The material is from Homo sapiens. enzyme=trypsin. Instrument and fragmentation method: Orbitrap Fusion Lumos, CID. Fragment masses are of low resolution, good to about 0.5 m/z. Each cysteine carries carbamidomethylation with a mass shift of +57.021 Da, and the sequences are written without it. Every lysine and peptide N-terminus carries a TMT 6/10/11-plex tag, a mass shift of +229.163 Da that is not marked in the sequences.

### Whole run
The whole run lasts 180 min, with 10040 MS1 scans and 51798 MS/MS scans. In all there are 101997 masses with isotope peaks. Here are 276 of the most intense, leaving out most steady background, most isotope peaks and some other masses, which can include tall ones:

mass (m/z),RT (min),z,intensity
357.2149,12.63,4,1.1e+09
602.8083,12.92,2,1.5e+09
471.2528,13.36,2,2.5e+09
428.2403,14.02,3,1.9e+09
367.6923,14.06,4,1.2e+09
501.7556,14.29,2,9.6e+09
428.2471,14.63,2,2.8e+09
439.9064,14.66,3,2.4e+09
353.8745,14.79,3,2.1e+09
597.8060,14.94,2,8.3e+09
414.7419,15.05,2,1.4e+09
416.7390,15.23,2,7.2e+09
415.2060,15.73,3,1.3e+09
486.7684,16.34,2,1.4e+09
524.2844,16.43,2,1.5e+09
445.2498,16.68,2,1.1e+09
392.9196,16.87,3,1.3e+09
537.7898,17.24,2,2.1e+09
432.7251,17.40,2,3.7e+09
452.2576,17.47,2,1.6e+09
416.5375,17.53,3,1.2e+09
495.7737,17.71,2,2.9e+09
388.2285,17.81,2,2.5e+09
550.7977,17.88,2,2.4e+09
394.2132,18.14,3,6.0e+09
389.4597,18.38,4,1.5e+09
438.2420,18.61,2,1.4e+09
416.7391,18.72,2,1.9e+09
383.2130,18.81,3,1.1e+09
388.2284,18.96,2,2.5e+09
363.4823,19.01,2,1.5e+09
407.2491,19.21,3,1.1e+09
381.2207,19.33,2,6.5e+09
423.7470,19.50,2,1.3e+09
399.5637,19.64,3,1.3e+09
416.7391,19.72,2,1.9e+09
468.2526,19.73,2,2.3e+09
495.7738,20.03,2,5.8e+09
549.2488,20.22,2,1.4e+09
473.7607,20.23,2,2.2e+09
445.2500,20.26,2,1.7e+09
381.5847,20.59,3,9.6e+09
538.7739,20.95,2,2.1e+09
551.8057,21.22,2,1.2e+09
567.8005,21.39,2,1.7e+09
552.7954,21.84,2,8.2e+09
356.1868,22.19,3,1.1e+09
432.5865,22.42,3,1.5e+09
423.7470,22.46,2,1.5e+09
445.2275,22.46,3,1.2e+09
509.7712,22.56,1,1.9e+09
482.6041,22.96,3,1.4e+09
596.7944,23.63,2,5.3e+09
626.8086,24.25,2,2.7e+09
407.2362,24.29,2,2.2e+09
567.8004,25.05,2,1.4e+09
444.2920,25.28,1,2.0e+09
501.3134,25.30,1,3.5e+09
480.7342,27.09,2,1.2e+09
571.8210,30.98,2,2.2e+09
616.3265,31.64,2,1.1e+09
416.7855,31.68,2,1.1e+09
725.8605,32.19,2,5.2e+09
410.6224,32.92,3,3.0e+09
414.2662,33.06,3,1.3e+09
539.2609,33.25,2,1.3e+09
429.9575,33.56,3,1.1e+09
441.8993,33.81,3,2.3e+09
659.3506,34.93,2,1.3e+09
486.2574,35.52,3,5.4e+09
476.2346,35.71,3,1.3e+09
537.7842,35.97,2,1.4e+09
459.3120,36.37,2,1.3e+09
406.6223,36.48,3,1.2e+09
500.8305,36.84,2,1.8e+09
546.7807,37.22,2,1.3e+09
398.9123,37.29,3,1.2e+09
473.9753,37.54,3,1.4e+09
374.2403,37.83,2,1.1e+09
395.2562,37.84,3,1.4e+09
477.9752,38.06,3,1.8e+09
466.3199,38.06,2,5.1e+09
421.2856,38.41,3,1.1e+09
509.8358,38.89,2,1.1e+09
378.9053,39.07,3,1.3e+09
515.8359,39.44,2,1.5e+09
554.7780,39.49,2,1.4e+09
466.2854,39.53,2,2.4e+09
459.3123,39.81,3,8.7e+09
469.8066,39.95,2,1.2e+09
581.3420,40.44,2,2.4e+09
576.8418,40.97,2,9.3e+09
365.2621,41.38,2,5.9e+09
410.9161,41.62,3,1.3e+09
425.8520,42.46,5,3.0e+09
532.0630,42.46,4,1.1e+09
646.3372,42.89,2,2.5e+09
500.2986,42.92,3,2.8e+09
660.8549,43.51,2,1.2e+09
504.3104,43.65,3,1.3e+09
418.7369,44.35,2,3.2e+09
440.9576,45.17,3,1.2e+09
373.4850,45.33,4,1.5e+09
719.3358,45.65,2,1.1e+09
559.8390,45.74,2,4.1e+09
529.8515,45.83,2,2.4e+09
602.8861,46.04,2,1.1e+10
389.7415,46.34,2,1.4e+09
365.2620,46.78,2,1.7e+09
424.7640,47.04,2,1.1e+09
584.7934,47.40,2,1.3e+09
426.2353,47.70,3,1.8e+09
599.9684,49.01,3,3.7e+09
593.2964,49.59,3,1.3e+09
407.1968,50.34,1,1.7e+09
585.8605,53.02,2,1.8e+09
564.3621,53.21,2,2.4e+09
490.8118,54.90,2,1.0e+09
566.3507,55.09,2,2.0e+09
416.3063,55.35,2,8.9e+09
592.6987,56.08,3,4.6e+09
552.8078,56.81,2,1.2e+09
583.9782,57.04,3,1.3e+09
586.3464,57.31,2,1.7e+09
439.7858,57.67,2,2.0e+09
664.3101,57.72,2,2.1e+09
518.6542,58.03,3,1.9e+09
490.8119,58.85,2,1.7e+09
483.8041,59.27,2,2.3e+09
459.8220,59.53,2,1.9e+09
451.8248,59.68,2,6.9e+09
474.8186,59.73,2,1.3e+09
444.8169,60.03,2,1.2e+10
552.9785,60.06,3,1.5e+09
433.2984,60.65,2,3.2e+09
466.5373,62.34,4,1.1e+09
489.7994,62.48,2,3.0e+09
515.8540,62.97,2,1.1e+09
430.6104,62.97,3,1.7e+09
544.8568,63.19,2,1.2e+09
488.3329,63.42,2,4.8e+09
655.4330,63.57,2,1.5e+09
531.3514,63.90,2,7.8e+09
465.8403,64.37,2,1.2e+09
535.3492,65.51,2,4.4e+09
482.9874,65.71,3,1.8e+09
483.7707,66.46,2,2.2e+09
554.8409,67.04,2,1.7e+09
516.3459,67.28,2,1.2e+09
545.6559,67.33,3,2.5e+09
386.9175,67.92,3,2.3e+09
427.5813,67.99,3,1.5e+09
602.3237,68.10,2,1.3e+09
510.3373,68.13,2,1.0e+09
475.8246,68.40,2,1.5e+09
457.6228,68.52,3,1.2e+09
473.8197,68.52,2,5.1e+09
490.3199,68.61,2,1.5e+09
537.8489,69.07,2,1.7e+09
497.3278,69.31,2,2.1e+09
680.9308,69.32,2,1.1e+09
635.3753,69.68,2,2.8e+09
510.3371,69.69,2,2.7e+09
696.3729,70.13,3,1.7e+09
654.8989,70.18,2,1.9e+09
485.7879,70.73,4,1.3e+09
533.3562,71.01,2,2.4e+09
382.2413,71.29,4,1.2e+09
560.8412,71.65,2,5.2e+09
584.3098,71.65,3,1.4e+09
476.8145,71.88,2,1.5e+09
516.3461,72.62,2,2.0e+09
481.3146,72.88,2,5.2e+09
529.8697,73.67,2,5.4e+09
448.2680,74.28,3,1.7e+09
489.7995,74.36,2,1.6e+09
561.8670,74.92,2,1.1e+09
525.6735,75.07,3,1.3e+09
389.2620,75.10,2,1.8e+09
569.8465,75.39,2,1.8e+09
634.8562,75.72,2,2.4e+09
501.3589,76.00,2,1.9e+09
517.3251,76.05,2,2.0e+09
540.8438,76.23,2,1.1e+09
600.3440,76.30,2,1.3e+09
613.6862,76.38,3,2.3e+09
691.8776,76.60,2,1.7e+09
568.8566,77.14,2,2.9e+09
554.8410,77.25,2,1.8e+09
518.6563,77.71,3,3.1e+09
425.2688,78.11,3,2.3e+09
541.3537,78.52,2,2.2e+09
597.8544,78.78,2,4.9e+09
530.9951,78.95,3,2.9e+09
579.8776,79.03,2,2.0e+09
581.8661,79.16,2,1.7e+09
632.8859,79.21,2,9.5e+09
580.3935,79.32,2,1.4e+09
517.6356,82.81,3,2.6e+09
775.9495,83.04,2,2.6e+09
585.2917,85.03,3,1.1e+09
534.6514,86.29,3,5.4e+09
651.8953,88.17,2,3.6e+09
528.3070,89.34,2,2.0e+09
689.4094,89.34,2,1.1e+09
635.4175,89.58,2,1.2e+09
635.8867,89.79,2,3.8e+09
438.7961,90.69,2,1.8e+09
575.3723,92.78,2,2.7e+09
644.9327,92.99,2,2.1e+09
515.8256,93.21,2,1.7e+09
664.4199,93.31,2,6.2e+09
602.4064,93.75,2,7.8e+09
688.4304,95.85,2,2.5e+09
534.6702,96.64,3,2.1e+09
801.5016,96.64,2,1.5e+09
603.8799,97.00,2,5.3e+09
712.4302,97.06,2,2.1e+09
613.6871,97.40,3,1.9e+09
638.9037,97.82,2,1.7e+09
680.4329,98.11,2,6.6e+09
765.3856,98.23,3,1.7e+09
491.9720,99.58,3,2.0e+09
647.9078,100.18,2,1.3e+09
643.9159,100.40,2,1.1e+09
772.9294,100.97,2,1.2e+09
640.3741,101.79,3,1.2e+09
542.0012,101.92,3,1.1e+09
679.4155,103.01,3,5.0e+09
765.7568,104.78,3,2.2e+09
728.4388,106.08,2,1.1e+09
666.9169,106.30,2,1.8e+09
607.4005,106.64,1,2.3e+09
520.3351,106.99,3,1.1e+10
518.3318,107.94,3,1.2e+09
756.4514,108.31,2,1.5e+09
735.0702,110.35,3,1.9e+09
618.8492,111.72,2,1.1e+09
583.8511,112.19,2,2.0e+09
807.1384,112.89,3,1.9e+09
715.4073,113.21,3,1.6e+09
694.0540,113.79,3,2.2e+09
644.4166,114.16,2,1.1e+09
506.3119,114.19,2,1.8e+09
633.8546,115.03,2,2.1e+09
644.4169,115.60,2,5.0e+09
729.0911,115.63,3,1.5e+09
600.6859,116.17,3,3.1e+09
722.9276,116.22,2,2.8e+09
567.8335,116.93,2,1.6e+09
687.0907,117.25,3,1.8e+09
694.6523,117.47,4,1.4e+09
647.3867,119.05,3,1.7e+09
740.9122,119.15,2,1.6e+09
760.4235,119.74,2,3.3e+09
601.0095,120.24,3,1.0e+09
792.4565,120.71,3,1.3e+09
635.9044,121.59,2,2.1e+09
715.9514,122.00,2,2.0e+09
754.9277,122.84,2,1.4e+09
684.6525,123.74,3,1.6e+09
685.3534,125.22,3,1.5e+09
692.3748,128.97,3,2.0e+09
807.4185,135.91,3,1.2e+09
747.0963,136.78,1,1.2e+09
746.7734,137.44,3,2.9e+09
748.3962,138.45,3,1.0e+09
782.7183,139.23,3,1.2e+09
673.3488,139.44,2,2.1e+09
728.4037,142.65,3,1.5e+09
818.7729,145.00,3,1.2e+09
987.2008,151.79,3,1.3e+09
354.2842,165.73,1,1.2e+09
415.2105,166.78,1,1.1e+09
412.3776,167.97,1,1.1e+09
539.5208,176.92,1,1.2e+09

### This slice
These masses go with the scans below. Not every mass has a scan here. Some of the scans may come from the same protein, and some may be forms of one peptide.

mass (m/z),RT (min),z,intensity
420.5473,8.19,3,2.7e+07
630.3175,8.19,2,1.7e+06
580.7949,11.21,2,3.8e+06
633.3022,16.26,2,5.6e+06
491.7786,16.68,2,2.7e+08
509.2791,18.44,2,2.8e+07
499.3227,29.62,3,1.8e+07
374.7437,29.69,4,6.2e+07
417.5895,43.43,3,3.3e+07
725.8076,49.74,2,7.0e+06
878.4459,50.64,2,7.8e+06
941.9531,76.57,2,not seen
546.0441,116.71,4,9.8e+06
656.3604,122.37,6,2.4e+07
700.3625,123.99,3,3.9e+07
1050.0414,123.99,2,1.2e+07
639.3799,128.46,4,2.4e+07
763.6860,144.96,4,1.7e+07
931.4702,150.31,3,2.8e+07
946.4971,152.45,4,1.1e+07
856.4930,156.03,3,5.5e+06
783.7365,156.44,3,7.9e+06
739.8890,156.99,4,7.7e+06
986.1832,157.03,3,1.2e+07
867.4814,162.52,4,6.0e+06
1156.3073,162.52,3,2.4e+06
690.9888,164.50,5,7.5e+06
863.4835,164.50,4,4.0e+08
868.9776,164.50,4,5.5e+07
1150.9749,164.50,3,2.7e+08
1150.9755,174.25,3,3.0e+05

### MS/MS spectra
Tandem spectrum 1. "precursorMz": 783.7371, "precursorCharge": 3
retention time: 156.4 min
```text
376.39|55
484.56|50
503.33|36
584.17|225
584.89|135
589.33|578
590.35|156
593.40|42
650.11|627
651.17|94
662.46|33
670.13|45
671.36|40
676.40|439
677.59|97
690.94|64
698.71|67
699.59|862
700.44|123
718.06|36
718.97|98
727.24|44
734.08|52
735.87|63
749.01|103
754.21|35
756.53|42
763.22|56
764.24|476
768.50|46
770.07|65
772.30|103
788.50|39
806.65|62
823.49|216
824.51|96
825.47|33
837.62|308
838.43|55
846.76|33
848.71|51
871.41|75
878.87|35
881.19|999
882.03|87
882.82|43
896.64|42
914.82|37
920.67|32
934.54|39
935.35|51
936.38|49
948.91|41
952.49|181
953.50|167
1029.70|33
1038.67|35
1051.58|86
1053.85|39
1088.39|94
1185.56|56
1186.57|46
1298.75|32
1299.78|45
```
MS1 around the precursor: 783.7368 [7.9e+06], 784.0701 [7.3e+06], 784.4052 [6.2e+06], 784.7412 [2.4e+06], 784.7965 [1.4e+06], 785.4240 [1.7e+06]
Peak identities: 589.33 -> y(5), 676.40 -> y(6), 823.49 -> y(7), 952.49 -> y(8), 1051.58 -> y(9), 788.50 -> b(6), 1185.56 -> b(9), 593.40 -> b(9)++, 1298.75 -> b(10), 650.11 -> b(10)++, 699.59 -> b(11)++, 764.24 -> b(12)++, 837.62 -> b(13)++, 881.19 -> b(14)++, 1038.67 -> b(17)++, 1088.39 -> b(18)++, 934.54 -> y(8)-H2O, 590.35 -> y(5) 13C, 677.59 -> y(6) 13C, 824.51 -> y(7) 13C, 1186.57 -> b(9) 13C
ID: SAATDIFSYLVEFSPSMVR
Confidence: secure
Alternatives: none close

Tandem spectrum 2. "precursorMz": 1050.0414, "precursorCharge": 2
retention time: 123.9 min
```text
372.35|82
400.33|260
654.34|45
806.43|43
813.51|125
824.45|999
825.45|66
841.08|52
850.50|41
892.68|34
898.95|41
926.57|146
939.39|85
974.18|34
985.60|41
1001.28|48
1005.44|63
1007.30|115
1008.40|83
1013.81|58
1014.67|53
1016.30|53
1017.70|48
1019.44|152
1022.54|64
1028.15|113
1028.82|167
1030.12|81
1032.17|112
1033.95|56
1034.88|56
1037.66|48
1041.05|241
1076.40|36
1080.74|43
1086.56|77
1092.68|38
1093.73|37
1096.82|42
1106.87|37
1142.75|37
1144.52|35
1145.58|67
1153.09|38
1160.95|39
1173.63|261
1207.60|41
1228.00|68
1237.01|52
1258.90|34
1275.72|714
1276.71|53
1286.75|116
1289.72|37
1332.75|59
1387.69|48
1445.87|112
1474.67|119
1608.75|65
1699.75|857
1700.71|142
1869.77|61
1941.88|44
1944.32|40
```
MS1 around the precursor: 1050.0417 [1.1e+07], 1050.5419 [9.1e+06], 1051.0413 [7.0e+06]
Peak identities: 654.34 -> y(5), 824.45 -> y(7), 939.39 -> y(8), 1086.56 -> y(9), 1173.63 -> y(10), 1286.75 -> y(11), 1387.69 -> y(12), 1474.67 -> y(13), 1699.75 -> y(15), 850.50 -> y(15)++, 400.33 -> b(2), 813.51 -> b(6), 926.57 -> b(7), 1275.72 -> b(10), 1332.75 -> b(11), 1445.87 -> b(12), 1608.75 -> b(13), 806.43 -> y(7)-H2O, 1142.75 -> b(9)-H2O, 372.35 -> a(2), 985.60 -> a(8), 1041.05 -> precursor-H2O++, 825.45 -> y(7) 13C, 1276.71 -> b(10) 13C, 1700.71 -> y(15) 13C
ID: GLPQSTISFDGIYANMR
Confidence: secure
Alternatives: none close

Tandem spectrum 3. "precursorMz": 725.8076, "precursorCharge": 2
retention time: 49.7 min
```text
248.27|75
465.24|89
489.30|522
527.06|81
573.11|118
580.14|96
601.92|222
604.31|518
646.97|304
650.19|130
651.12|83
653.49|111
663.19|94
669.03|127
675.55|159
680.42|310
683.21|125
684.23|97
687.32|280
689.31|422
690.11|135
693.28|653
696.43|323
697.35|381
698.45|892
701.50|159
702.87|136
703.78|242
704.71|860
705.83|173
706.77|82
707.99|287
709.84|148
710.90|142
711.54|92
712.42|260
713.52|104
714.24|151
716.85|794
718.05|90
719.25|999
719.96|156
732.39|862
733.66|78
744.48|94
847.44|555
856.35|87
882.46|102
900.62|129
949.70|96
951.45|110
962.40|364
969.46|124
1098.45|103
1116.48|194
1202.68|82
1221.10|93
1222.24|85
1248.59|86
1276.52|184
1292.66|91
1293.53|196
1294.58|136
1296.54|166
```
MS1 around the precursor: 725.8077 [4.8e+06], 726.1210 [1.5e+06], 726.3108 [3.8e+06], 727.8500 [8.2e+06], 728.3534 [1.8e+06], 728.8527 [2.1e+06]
Peak identities: 732.39 -> y(5), 847.44 -> y(6), 962.40 -> y(7), 489.30 -> b(3), 604.31 -> b(4), 719.25 -> b(5), 882.46 -> b(6), 969.46 -> b(7), 1116.48 -> b(8), 1276.52 -> b(9), 465.24 -> y(3)-NH3, 951.45 -> b(7)-H2O, 1098.45 -> b(8)-H2O, 716.85 -> precursor-H2O++
ID: GSDDDYSFCR
Confidence: secure
Alternatives: none close

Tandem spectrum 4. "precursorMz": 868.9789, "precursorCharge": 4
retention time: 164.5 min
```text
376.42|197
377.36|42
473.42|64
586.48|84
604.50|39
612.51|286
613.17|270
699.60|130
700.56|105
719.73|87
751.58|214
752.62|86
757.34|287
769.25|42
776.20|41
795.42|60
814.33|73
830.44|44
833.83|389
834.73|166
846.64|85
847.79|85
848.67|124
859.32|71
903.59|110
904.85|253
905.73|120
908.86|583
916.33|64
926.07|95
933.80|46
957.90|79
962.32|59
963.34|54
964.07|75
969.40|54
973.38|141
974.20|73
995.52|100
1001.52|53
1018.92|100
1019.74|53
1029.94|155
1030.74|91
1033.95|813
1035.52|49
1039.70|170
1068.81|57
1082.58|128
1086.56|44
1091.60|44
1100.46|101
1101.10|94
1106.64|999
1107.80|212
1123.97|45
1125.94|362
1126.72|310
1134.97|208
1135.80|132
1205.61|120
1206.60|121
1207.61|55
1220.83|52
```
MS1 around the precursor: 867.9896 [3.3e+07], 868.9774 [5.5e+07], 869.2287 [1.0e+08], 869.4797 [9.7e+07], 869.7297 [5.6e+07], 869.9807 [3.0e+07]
Peak identities: 376.42 -> y(1), 604.50 -> y(3), 751.58 -> y(4), 612.51 -> y(6)++, 719.73 -> y(8)++, 769.25 -> y(9)++, 904.85 -> y(12)++, 973.38 -> y(13)++, 1029.94 -> y(14)++, 1086.56 -> y(15)++, 1134.97 -> y(16)++, 586.48 -> b(3), 699.60 -> b(4), 846.64 -> b(5), 903.59 -> b(6), 1091.60 -> b(8), 1205.61 -> b(9), 833.83 -> b(13)++, 933.80 -> b(15)++, 969.40 -> b(16)++, 1018.92 -> b(17)++, 1125.94 -> b(19)++, 377.36 -> y(1) 13C, 752.62 -> y(4) 13C
ID: ENILFGMGNPLLDISAVVDKDFLDK with a sodium ion in place of a proton (+21.982 Da) (unlocalised)
Confidence: probable
Alternatives: none close

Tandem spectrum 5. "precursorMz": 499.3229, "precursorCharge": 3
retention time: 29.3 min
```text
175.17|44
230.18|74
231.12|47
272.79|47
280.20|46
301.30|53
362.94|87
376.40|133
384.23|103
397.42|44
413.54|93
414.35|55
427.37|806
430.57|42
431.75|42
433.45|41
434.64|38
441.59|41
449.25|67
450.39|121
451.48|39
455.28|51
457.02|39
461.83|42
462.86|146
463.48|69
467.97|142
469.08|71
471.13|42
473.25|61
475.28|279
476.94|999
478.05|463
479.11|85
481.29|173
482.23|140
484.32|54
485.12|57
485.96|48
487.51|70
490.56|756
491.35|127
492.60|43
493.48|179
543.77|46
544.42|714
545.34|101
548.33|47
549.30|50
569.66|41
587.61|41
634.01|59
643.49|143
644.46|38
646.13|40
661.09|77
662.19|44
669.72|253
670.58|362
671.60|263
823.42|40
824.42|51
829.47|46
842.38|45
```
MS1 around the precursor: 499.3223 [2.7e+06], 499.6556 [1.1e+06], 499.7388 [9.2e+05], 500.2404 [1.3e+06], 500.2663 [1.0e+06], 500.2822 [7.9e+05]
Peak identities: 376.40 -> y(1), 544.42 -> y(3), 643.49 -> y(4), 455.28 -> y(6)++, 587.61 -> b(1), 362.94 -> b(2)++, 427.37 -> b(3)++, 476.94 -> b(4)++, 467.97 -> b(4)-H2O++, 493.48 -> precursor-H2O+++, 545.34 -> y(3) 13C, 644.46 -> y(4) 13C
ID: KHEVPAK
Confidence: probable
Alternatives: none close

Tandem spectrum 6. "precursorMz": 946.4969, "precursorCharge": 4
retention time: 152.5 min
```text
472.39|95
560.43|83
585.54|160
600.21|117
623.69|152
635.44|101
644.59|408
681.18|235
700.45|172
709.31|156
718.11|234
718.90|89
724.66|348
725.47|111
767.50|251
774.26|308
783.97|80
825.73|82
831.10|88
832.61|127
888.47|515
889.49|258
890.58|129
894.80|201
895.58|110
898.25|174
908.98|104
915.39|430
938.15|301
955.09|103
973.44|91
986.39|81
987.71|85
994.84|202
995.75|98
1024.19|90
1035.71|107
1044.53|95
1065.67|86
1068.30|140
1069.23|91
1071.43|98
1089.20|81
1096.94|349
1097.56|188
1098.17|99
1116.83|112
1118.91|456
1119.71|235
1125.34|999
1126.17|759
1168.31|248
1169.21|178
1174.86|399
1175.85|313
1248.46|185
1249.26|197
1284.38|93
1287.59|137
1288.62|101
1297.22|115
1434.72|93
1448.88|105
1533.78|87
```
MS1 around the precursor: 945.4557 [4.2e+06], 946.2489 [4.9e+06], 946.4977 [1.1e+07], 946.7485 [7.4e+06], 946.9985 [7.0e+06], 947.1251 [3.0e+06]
Peak identities: 888.47 -> y(7), 724.66 -> y(10)++, 938.15 -> y(14)++, 1068.30 -> y(16)++, 1096.94 -> y(17)++, 1125.34 -> y(18)++, 1174.86 -> y(19)++, 1248.46 -> y(20)++, 832.61 -> y(20)+++, 472.39 -> b(2), 585.54 -> b(3), 700.45 -> b(4), 973.44 -> b(7), 1044.53 -> b(8), 1287.59 -> b(11), 644.59 -> b(11)++, 1434.72 -> b(12), 1533.78 -> b(13), 898.25 -> b(16)++, 1118.91 -> b(20)++, 1168.31 -> b(21)++, 774.26 -> y(11)++ or y(6)-NH3, 894.80 -> y(22)+++ or y(13)++, 994.84 -> y(15)++ or y(26)+++, 889.49 -> y(7) 13C, 1288.62 -> b(11) 13C
ID: EIIDTN[+0.9840]GAGDAFVGGFLSQLVSDKPLTECIR selected as M+1
Confidence: probable
Alternatives: none close

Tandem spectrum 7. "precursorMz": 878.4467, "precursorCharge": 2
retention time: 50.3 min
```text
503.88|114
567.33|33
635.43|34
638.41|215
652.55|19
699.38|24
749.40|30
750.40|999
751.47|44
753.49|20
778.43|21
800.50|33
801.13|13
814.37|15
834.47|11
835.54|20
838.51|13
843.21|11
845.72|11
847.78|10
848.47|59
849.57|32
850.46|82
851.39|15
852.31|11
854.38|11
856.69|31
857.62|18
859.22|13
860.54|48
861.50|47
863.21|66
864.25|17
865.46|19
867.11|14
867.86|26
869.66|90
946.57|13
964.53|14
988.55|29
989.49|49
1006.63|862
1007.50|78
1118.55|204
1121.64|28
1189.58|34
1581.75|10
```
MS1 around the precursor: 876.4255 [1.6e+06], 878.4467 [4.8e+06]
Peak identities: 567.33 -> y(5), 638.41 -> y(6), 1006.63 -> y(9), 503.88 -> y(9)++, 1121.64 -> y(10), 699.38 -> y(12)++, 635.43 -> b(3), 750.40 -> b(4), 1118.55 -> b(7), 1189.58 -> b(8), 988.55 -> y(9)-H2O, 989.49 -> y(9)-NH3, 869.66 -> precursor-H2O++, 751.47 -> b(4) 13C, 1007.50 -> y(9) 13C
ID: EFEDPRDAPPPTR
Confidence: secure
Alternatives: none close

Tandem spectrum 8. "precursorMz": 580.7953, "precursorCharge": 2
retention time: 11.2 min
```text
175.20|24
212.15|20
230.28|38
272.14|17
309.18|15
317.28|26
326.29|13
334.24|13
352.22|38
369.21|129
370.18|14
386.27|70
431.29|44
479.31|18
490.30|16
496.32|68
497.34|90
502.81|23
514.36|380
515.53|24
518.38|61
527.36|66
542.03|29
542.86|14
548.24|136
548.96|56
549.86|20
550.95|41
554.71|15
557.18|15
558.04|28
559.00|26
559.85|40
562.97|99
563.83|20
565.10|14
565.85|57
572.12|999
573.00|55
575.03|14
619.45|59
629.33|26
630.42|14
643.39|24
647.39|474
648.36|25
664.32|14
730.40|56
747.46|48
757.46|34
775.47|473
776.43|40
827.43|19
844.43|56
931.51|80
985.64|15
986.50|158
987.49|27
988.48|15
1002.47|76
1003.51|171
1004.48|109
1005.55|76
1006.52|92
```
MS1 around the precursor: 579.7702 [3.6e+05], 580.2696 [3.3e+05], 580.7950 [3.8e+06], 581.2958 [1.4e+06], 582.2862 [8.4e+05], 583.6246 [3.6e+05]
Peak identities: 175.20 -> y(1), 386.27 -> y(3), 514.36 -> y(4), 643.39 -> y(5), 730.40 -> y(6), 844.43 -> y(7), 317.28 -> b(1), 431.29 -> b(2), 518.38 -> b(3), 647.39 -> b(4), 775.47 -> b(5), 986.50 -> b(7), 369.21 -> y(3)-NH3, 496.32 -> y(4)-H2O, 497.34 -> y(4)-NH3, 629.33 -> b(4)-H2O, 757.46 -> b(5)-H2O, 619.45 -> a(4), 747.46 -> a(5), 572.12 -> precursor-H2O++, 370.18 -> y(3)-NH3 13C, 515.53 -> y(4) 13C, 648.36 -> b(4) 13C, 776.43 -> b(5) 13C, 987.49 -> b(7) 13C
ID: SNSEQPNR
Confidence: secure
Alternatives: none close

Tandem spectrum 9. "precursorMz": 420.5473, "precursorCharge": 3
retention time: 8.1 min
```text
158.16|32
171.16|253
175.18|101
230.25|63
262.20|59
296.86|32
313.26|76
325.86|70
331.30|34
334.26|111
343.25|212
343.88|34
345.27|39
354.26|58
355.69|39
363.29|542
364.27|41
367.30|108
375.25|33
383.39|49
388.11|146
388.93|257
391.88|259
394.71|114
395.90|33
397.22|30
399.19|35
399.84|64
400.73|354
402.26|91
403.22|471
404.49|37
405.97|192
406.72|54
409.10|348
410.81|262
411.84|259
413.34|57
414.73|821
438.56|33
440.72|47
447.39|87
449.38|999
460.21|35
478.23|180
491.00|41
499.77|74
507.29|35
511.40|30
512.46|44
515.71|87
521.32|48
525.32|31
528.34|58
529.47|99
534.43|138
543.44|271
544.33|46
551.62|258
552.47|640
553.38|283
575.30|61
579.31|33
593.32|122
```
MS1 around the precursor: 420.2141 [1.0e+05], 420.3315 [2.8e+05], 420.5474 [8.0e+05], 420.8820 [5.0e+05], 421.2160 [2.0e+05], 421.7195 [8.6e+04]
Peak identities: 175.18 -> y(1), 262.20 -> y(2), 363.29 -> y(3), 478.23 -> y(4), 593.32 -> y(5), 375.25 -> y(6)++, 447.39 -> y(8)++, 367.30 -> b(1), 511.40 -> b(3), 334.26 -> b(4)++, 391.88 -> b(5)++, 449.38 -> b(6)++, 499.77 -> b(7)++, 543.44 -> b(8)++, 158.16 -> y(1)-NH3, 345.27 -> y(3)-H2O, 534.43 -> b(8)-H2O++, 414.73 -> precursor-H2O+++, 364.27 -> y(3) 13C
ID: HSGRDDTSR
Confidence: secure
Alternatives: none close

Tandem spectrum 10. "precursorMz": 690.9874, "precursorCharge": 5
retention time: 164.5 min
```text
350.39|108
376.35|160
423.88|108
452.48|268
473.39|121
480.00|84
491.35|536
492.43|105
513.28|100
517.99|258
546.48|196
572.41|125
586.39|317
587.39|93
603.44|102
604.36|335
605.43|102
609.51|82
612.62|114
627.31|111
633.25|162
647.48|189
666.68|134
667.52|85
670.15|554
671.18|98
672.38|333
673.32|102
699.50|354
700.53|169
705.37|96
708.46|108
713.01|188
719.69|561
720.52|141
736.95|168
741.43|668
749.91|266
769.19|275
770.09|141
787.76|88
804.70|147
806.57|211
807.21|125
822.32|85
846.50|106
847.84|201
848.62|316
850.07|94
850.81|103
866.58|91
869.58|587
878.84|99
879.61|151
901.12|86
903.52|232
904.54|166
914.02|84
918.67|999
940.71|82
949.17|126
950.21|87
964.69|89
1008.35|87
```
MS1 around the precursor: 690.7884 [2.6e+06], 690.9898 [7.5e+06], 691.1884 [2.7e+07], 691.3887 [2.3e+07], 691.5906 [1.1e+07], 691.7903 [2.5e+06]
Relative to scan 4, this peptide measures about 21.99 Da lighter. The peaks in common include that scan's b(3), b(4), b(5), b(6), y(1), y(3), y(8)++ and y(9)++.
Peak identities: 376.35 -> y(1), 491.35 -> y(2), 604.36 -> y(3), 866.58 -> y(5), 670.15 -> y(7)++, 719.69 -> y(8)++, 769.19 -> y(9)++, 804.70 -> y(10)++, 869.58 -> y(20)+++, 586.39 -> b(3), 699.50 -> b(4), 846.50 -> b(5), 903.52 -> b(6), 473.39 -> b(2) or y(2)-H2O, 492.43 -> y(2) 13C, 605.43 -> y(3) 13C, 700.53 -> b(4) 13C
ID: ENILFGMGNPLLDISAVVDKDFLDK
Confidence: secure
Alternatives: none close

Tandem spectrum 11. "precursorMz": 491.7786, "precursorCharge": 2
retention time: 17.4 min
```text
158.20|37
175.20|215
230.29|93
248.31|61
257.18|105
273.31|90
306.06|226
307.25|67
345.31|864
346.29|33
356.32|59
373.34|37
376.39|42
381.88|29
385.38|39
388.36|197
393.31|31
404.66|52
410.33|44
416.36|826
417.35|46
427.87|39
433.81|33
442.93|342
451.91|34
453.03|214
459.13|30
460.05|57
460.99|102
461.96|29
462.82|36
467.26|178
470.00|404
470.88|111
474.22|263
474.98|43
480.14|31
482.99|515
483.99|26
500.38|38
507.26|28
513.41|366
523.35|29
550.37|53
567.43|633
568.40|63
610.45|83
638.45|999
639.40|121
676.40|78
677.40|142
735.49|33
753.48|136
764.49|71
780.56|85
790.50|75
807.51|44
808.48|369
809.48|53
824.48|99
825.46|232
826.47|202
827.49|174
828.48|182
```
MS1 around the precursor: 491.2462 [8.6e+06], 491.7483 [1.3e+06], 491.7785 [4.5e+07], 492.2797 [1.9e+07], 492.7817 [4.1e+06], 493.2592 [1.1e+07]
Relative to scan 7, the neutral mass is about 773.34 Da lighter. The peaks in common include that scan's y(5) and y(6). Shifted by that mass: that scan's b(7) to 345.31 (b(1) here), b(8) to 416.36 (b(2) here).
Peak identities: 175.20 -> y(1), 373.34 -> y(3), 567.43 -> y(5), 638.45 -> y(6), 345.31 -> b(1), 416.36 -> b(2), 513.41 -> b(3), 610.45 -> b(4), 808.48 -> b(6), 158.20 -> y(1)-NH3, 356.32 -> y(3)-NH3, 550.37 -> y(5)-NH3, 790.50 -> b(6)-H2O, 388.36 -> a(2), 780.56 -> a(6), 482.99 -> precursor-H2O++, 417.35 -> b(2) 13C, 568.40 -> y(5) 13C, 639.40 -> y(6) 13C, 809.48 -> b(6) 13C
ID: DAPPPTR
Confidence: secure
Alternatives: none close

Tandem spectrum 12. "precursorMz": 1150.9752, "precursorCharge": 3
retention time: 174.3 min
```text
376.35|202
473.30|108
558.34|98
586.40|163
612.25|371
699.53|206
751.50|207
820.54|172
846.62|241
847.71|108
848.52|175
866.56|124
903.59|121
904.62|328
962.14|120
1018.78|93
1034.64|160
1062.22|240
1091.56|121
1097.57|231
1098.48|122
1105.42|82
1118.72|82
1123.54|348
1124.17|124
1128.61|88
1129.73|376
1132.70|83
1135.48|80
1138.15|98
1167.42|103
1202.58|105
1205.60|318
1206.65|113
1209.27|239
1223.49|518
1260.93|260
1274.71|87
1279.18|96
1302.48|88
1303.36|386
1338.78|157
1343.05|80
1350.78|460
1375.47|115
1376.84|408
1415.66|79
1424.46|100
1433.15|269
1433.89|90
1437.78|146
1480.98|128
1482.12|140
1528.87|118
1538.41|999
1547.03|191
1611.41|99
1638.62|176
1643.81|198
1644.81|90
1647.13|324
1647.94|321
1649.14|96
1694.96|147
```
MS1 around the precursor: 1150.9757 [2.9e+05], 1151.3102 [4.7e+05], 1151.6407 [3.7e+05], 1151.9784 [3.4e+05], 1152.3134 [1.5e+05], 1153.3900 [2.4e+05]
The same neutral mass as scan 10, in a different charge state, but 10 min later. Recurring here: scan 10's b(3), b(4), b(5), b(6), y(1) and y(5).
Peak identities: 376.35 -> y(1), 751.50 -> y(4), 866.56 -> y(5), 1223.49 -> y(6), 1338.78 -> y(7), 1437.78 -> y(8), 1694.96 -> y(11), 904.62 -> y(12)++, 962.14 -> y(13)++, 1018.78 -> y(14)++, 1123.54 -> y(16)++, 1209.27 -> y(18)++, 1303.36 -> y(20)++, 1376.84 -> y(21)++, 1433.15 -> y(22)++, 1547.03 -> y(24)++, 473.30 -> b(2), 586.40 -> b(3), 699.53 -> b(4), 846.62 -> b(5), 903.59 -> b(6), 1034.64 -> b(7), 1091.56 -> b(8), 1205.60 -> b(9), 1415.66 -> b(11), 1528.87 -> b(12), 1643.81 -> b(13), 1350.78 -> b(21)++, 1538.41 -> b(24)++, 558.34 -> a(3), 1274.71 -> y(19)++ or a(10), 1424.46 -> b(22)++ or y(22)-H2O++, 1480.98 -> b(23)++ or y(23)-H2O++, 847.71 -> b(5) 13C, 1206.65 -> b(9) 13C, 1644.81 -> b(13) 13C
ID: ENILFGMGNPLLDISAVVDKDFLDK
Confidence: secure
Alternatives: none close

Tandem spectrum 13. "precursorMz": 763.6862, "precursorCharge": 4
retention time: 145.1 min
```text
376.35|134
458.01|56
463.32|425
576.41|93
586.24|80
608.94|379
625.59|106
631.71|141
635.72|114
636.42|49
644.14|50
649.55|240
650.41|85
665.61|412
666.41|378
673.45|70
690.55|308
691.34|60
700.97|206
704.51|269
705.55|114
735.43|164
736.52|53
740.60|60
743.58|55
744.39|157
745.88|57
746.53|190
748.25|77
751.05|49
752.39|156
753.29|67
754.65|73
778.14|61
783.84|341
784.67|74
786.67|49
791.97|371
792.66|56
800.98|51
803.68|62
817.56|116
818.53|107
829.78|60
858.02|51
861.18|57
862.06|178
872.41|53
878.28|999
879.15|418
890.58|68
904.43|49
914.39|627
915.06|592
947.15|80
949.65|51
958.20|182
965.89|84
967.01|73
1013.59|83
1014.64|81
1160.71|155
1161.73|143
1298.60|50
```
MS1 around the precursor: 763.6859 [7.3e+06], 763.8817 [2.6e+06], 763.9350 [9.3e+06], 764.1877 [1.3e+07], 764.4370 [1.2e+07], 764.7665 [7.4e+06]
Peak identities: 746.53 -> y(4), 829.78 -> y(13)++, 878.28 -> y(14)++, 631.71 -> y(15)+++, 783.84 -> y(19)+++, 704.51 -> b(4), 817.56 -> b(5), 1013.59 -> b(7), 1160.71 -> b(8), 649.55 -> b(9)++, 754.65 -> b(11)++, 705.55 -> b(4) 13C, 1161.73 -> b(8) 13C
ID: LVFDIPVFHPLVDPTSGELDVKR
Confidence: secure
Alternatives: none close

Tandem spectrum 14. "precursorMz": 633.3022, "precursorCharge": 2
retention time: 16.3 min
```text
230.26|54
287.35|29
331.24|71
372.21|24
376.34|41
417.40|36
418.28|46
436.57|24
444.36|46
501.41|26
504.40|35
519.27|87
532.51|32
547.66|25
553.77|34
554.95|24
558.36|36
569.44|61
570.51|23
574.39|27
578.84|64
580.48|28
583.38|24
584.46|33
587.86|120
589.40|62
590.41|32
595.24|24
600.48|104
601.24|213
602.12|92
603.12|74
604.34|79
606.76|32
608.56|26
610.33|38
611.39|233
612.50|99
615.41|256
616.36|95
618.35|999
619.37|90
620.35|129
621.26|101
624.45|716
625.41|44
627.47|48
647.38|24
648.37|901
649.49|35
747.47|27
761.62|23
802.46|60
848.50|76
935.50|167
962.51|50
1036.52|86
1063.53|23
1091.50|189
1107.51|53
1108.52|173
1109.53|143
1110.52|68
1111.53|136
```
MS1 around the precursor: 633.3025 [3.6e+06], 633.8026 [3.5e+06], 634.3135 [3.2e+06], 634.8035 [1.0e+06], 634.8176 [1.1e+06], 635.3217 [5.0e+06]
Peak identities: 618.35 -> y(5), 747.47 -> y(6), 848.50 -> y(7), 935.50 -> y(8), 331.24 -> b(1), 418.28 -> b(2), 519.27 -> b(3), 648.37 -> b(4), 802.46 -> b(6), 962.51 -> b(7), 1091.50 -> b(8), 601.24 -> y(5)-NH3, 501.41 -> b(3)-H2O, 620.35 -> a(4), 1063.53 -> a(8), 624.45 -> precursor-H2O++, 602.12 -> y(5)-NH3 13C, 619.37 -> y(5) 13C, 649.49 -> b(4) 13C
ID: TSTEPGCER
Confidence: secure
Alternatives: none close

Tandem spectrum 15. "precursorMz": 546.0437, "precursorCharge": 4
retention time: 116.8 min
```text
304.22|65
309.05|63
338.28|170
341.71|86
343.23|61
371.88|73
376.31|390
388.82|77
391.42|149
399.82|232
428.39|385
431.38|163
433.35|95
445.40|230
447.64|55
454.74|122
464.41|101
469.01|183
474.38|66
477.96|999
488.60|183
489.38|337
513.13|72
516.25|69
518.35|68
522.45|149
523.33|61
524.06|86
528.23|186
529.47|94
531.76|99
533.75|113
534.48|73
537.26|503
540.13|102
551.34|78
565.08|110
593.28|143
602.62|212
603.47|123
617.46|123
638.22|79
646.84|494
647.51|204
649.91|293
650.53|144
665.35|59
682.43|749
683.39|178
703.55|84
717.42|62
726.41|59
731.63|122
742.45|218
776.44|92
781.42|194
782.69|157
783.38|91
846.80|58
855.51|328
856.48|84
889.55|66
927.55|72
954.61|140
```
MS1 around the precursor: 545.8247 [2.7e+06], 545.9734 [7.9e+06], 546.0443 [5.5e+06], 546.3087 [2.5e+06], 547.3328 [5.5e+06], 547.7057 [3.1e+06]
Peak identities: 376.31 -> y(1), 489.38 -> y(2), 617.46 -> y(3), 646.84 -> y(9)++, 703.55 -> y(10)++, 343.23 -> b(1), 776.44 -> b(4), 889.55 -> b(5), 726.41 -> b(10)++, 717.42 -> b(10)-H2O++, 428.39 -> a(2)
ID: ILCCISCNSNIQIK
Confidence: secure
Alternatives: none close

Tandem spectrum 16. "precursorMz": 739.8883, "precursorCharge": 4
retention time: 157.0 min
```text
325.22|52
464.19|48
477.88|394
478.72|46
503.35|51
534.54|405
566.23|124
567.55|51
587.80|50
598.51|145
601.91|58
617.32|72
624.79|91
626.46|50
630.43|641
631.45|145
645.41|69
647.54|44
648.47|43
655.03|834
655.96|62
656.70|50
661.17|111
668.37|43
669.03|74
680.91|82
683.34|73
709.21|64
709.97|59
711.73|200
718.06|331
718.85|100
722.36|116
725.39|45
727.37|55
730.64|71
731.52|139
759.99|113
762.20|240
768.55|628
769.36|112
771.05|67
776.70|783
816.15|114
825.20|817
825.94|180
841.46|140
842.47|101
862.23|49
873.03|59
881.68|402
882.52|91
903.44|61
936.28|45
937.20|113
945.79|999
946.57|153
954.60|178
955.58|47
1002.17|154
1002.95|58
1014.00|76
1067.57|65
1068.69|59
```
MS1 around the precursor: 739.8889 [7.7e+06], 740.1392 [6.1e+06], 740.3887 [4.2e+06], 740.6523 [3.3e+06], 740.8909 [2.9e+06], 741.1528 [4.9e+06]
Peak identities: 661.17 -> y(11)++, 718.06 -> y(12)++, 768.55 -> y(13)++, 825.20 -> y(14)++, 881.68 -> y(15)++, 945.79 -> y(16)++, 1002.17 -> y(17)++, 776.70 -> y(20)+++, 630.43 -> b(4), 727.37 -> b(5), 841.46 -> b(6), 954.60 -> b(7), 477.88 -> b(7)++, 1067.57 -> b(8), 534.54 -> b(8)++, 598.51 -> b(9)++, 655.03 -> b(10)++, 762.20 -> b(12)++, 816.15 -> y(14)-H2O++, 631.45 -> b(4) 13C, 955.58 -> b(7) 13C
ID: DDAVPNLIQLITNSVEMHAYTVQR
Confidence: secure
Alternatives: none close

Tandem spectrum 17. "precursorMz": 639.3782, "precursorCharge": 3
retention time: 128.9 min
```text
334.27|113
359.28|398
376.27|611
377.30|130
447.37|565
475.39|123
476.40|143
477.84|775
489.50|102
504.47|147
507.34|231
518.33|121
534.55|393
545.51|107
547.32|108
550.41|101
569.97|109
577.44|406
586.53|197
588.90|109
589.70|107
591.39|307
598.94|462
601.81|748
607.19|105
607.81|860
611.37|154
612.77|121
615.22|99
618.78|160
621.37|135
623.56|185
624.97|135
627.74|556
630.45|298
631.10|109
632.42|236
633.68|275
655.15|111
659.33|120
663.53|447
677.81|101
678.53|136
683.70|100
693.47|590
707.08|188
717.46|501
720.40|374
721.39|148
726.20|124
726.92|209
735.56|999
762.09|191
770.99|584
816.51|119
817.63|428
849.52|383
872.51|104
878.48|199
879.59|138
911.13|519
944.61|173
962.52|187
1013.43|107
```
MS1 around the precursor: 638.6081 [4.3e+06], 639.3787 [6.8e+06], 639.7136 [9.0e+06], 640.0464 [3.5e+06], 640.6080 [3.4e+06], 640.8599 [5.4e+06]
Peak identities: 376.27 -> y(1), 504.47 -> y(2), 720.40 -> y(4), 849.52 -> y(5), 962.52 -> y(6), 550.41 -> y(7)++, 607.19 -> y(8)++, 817.63 -> b(5), 477.84 -> b(6)++, 534.55 -> b(7)++, 598.94 -> b(8)++, 707.08 -> b(10)++, 770.99 -> b(11)++, 762.09 -> b(11)-H2O++, 591.39 -> y(3) or b(3), 663.53 -> y(9)++ or b(9)++, 633.68 -> precursor-H2O+++, 377.30 -> y(1) 13C, 721.39 -> y(4) 13C
ID: LFTILHLEESQK
Confidence: secure
Alternatives: none close

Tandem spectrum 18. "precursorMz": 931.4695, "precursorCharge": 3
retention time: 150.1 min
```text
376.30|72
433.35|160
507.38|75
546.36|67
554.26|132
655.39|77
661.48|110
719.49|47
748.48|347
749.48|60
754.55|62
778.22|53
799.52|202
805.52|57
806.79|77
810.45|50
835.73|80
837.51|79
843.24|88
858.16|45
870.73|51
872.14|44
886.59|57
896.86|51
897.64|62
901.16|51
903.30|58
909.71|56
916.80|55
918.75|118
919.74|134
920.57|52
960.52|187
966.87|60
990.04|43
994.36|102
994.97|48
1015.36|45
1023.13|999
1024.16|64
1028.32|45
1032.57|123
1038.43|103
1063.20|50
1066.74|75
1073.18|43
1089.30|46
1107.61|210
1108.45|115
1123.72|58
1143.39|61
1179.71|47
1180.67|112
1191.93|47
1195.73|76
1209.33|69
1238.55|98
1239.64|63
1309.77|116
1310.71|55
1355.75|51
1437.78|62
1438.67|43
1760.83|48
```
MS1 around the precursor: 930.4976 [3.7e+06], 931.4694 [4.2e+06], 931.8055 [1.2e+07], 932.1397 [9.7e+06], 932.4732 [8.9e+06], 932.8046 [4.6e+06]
Peak identities: 376.30 -> y(1), 433.35 -> y(2), 546.36 -> y(3), 661.48 -> y(4), 748.48 -> y(5), 1032.57 -> y(8), 1195.73 -> y(9), 1355.75 -> y(10), 778.22 -> y(12)++, 843.24 -> y(13)++, 1038.43 -> y(16)++, 1143.39 -> y(18)++, 960.52 -> b(6), 1107.61 -> b(7), 554.26 -> b(7)++, 1238.55 -> b(8), 1309.77 -> b(9), 1437.78 -> b(10), 719.49 -> b(10)++, 799.52 -> b(11)++, 1760.83 -> b(12), 1023.13 -> b(15)++, 1066.74 -> b(16)++, 1180.67 -> b(18)++, 1209.33 -> b(19)++, 749.48 -> y(5) 13C, 1108.45 -> b(7) 13C, 1239.64 -> b(8) 13C, 1310.71 -> b(9) 13C, 1438.67 -> b(10) 13C
ID: DYPLELFMAQCYGNISDLGK
Confidence: secure
Alternatives: none close

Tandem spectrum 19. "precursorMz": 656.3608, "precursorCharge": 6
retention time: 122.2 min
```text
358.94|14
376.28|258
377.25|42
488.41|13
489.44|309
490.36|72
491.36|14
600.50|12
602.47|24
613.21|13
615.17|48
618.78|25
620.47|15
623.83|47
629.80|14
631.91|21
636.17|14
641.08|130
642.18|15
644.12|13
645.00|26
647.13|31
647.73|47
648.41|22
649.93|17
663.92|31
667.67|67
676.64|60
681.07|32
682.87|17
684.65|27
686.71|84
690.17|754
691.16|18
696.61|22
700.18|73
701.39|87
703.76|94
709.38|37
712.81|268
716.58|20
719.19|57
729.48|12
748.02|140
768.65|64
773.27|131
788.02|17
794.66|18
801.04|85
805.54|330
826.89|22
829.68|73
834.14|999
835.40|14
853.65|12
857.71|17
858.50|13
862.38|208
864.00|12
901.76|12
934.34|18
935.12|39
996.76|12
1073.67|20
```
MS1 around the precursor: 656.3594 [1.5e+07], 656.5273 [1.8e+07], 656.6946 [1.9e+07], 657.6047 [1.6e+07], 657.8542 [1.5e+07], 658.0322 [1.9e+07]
Peak identities: no assignments
ID: none found

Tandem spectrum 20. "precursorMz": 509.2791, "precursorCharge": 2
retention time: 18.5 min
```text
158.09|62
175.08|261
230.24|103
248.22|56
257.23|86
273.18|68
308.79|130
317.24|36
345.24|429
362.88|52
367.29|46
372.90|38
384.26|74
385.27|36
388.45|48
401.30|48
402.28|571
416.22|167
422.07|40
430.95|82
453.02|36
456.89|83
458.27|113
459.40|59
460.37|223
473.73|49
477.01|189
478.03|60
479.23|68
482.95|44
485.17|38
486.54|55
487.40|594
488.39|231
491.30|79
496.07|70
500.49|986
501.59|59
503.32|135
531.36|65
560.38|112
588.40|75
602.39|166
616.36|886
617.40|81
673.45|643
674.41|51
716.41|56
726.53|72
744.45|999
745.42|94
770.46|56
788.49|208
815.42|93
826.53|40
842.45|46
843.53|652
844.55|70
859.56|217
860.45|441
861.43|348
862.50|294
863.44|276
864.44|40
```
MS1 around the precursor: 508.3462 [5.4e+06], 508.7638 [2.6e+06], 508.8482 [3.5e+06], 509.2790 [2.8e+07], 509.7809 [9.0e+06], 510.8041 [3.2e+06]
Peak identities: 175.08 -> y(1), 402.28 -> y(3), 531.36 -> y(4), 602.39 -> y(5), 673.45 -> y(6), 345.24 -> b(1), 416.22 -> b(2), 487.40 -> b(3), 616.36 -> b(4), 744.45 -> b(5), 843.53 -> b(6), 158.09 -> y(1)-NH3, 384.26 -> y(3)-H2O, 826.53 -> b(6)-NH3, 317.24 -> a(1), 588.40 -> a(4), 716.41 -> a(5), 257.23 -> y(2)-NH3 or y(4)-H2O++, 500.49 -> precursor-H2O++, 488.39 -> b(3) 13C, 617.40 -> b(4) 13C, 674.41 -> y(6) 13C, 745.42 -> b(5) 13C, 844.55 -> b(6) 13C
ID: DAAEQVR
Confidence: secure
Alternatives: none close

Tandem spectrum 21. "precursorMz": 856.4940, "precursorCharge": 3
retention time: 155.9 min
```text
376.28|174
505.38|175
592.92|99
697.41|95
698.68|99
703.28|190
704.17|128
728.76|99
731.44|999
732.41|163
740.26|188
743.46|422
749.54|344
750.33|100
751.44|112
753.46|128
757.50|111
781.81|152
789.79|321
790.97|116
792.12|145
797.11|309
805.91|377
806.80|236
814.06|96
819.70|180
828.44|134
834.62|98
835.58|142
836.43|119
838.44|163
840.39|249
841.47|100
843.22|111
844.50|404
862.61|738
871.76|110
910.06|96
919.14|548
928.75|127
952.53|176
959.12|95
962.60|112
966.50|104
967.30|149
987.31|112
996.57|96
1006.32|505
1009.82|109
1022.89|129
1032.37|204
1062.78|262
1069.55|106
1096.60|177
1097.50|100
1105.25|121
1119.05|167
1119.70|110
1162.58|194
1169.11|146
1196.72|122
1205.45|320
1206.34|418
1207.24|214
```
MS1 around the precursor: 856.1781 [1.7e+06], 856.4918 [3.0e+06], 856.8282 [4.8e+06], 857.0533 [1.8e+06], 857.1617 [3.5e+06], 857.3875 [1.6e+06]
Peak identities: no assignments
ID: no reliable match

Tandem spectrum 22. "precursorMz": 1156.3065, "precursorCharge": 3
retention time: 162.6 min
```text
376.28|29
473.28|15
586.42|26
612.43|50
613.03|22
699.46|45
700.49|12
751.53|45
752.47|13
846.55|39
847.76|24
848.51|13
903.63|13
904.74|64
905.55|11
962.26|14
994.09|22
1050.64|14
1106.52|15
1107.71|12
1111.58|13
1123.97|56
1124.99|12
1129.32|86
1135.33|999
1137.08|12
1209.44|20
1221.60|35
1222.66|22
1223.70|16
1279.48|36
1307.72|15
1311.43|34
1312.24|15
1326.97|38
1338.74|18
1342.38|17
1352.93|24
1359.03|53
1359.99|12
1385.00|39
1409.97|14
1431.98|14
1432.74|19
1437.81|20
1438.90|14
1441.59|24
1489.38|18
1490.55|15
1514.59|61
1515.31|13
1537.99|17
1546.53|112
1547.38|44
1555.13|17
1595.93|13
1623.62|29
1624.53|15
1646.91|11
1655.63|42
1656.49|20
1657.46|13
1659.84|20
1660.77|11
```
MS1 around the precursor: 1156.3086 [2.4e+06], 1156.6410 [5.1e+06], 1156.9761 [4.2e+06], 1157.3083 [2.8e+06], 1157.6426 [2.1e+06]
Compared with scan 12, the neutral mass is about 15.99 Da heavier. Recurring here: that scan's b(4), b(5), y(1), y(4), y(8), y(12)++, y(16)++ and y(18)++. Shifted by that mass, divided by the ion's charge: that scan's b(9) to 1221.60, b(21)++ to 1359.03, b(24)++ to 1546.53, y(20)++ to 1311.43, y(21)++ to 1385.00.
Peak identities: 376.28 -> y(1), 751.53 -> y(4), 612.43 -> y(6)++, 1437.81 -> y(8), 904.74 -> y(12)++, 1123.97 -> y(16)++, 1209.44 -> y(18)++, 1311.43 -> y(20)++, 1385.00 -> y(21)++, 1441.59 -> y(22)++, 699.46 -> b(4), 846.55 -> b(5), 1221.60 -> b(9), 1359.03 -> b(21)++, 1546.53 -> b(24)++, 700.49 -> b(4) 13C, 752.47 -> y(4) 13C, 1222.66 -> b(9) 13C, 1438.90 -> y(8) 13C
ID: ENILFGM[+15.9949]GNPLLDISAVVDKDFLDK
Confidence: secure
Alternatives: none close

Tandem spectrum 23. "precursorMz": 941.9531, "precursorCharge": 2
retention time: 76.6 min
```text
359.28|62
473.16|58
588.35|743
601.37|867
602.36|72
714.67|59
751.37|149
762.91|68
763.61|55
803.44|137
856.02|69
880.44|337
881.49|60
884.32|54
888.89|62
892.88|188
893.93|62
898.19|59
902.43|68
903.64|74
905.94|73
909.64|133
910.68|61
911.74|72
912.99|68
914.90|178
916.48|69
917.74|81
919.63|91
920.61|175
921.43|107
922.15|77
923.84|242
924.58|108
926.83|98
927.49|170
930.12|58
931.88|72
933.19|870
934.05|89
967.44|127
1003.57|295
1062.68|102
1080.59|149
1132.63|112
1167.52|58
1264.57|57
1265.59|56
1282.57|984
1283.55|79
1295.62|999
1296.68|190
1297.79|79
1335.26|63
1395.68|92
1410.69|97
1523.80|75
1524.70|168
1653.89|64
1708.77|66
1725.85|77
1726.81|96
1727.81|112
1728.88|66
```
Peak identities: 601.37 -> y(5), 803.44 -> y(7), 916.48 -> y(8), 1003.57 -> y(9), 1132.63 -> y(10), 1295.62 -> y(11), 1410.69 -> y(12), 1524.70 -> y(13), 762.91 -> y(13)++, 359.28 -> b(1), 473.16 -> b(2), 588.35 -> b(3), 751.37 -> b(4), 880.44 -> b(5), 967.44 -> b(6), 1080.59 -> b(7), 1167.52 -> b(8), 1282.57 -> b(9), 1395.68 -> b(10), 1523.80 -> b(11), 1708.77 -> b(13), 1264.57 -> b(9)-H2O, 933.19 -> precursor-H2O++, 602.36 -> y(5) 13C, 881.49 -> b(5) 13C, 1283.55 -> b(9) 13C, 1296.68 -> y(11) 13C
ID: ENDYESISDLQQGR
Confidence: secure
Alternatives: none close

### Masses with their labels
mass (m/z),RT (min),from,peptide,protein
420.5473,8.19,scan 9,HSGRDDTSR,SNRNP70
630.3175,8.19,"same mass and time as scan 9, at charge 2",HSGRDDTSR,SNRNP70
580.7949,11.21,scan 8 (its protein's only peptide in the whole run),SNSEQPNR,DSTYK (rests on one peptide)
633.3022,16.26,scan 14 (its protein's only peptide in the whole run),TSTEPGCER,ZBTB40 (rests on one peptide)
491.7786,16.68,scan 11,DAPPPTR,SNRNP70
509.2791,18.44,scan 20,DAAEQVR,ATXN2
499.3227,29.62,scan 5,KHEVPAK,PSAP
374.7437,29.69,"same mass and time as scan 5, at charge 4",KHEVPAK,PSAP
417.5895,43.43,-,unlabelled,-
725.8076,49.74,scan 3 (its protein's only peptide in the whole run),GSDDDYSFCR,LY96 (rests on one peptide)
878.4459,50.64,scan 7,EFEDPRDAPPPTR,SNRNP70
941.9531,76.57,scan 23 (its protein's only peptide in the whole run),ENDYESISDLQQGR,PAG1 (rests on one peptide)
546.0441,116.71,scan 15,ILCCISCNSNIQIK,NUP205
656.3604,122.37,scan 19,unlabelled,-
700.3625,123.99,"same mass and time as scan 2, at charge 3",GLPQSTISFDGIYANMR,ATXN2
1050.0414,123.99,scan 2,GLPQSTISFDGIYANMR,ATXN2
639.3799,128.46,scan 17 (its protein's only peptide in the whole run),LFTILHLEESQK,MCUB (rests on one peptide)
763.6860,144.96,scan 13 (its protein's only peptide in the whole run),LVFDIPVFHPLVDPTSGELDVKR,AKTIP (rests on one peptide)
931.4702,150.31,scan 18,DYPLELFMAQCYGNISDLGK,BCKDHA
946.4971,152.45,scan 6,EIIDTN[+0.9840]GAGDAFVGGFLSQLVSDKPLTECIR selected as M+1,ADK
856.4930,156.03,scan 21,unlabelled,-
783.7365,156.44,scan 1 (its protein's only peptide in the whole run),SAATDIFSYLVEFSPSMVR,PPP4R3B (rests on one peptide)
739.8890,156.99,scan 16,DDAVPNLIQLITNSVEMHAYTVQR,AP1G1
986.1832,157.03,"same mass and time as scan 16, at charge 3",DDAVPNLIQLITNSVEMHAYTVQR,AP1G1
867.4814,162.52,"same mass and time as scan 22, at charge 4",ENILFGM[+15.9949]GNPLLDISAVVDKDFLDK,ADK
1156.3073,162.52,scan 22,ENILFGM[+15.9949]GNPLLDISAVVDKDFLDK,ADK
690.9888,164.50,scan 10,ENILFGMGNPLLDISAVVDKDFLDK,ADK
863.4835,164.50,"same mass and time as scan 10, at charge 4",ENILFGMGNPLLDISAVVDKDFLDK,ADK
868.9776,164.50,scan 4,ENILFGMGNPLLDISAVVDKDFLDK with a sodium ion in place of a proton (+21.982 Da) (unlocalised),ADK
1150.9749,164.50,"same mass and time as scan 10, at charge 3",ENILFGMGNPLLDISAVVDKDFLDK,ADK
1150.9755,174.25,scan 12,ENILFGMGNPLLDISAVVDKDFLDK,ADK

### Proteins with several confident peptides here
- Scans 2 and 20: 2 peptides of Ataxin-2 (ATXN2, Q99700). These scans cover residues 251-267 and 904-910 of its 1313 residues.
- Scans 4, 6, 10, 12 and 22: 2 peptides of Adenosine kinase (ADK, P55263). These scans cover residues 23-47 and 308-338 of its 362 residues.
- Scans 7, 9 and 11: 3 peptides of U1 small nuclear ribonucleoprotein 70 kDa (SNRNP70, P08621). These scans cover residues 47-59 and 210-218 of its 437 residues.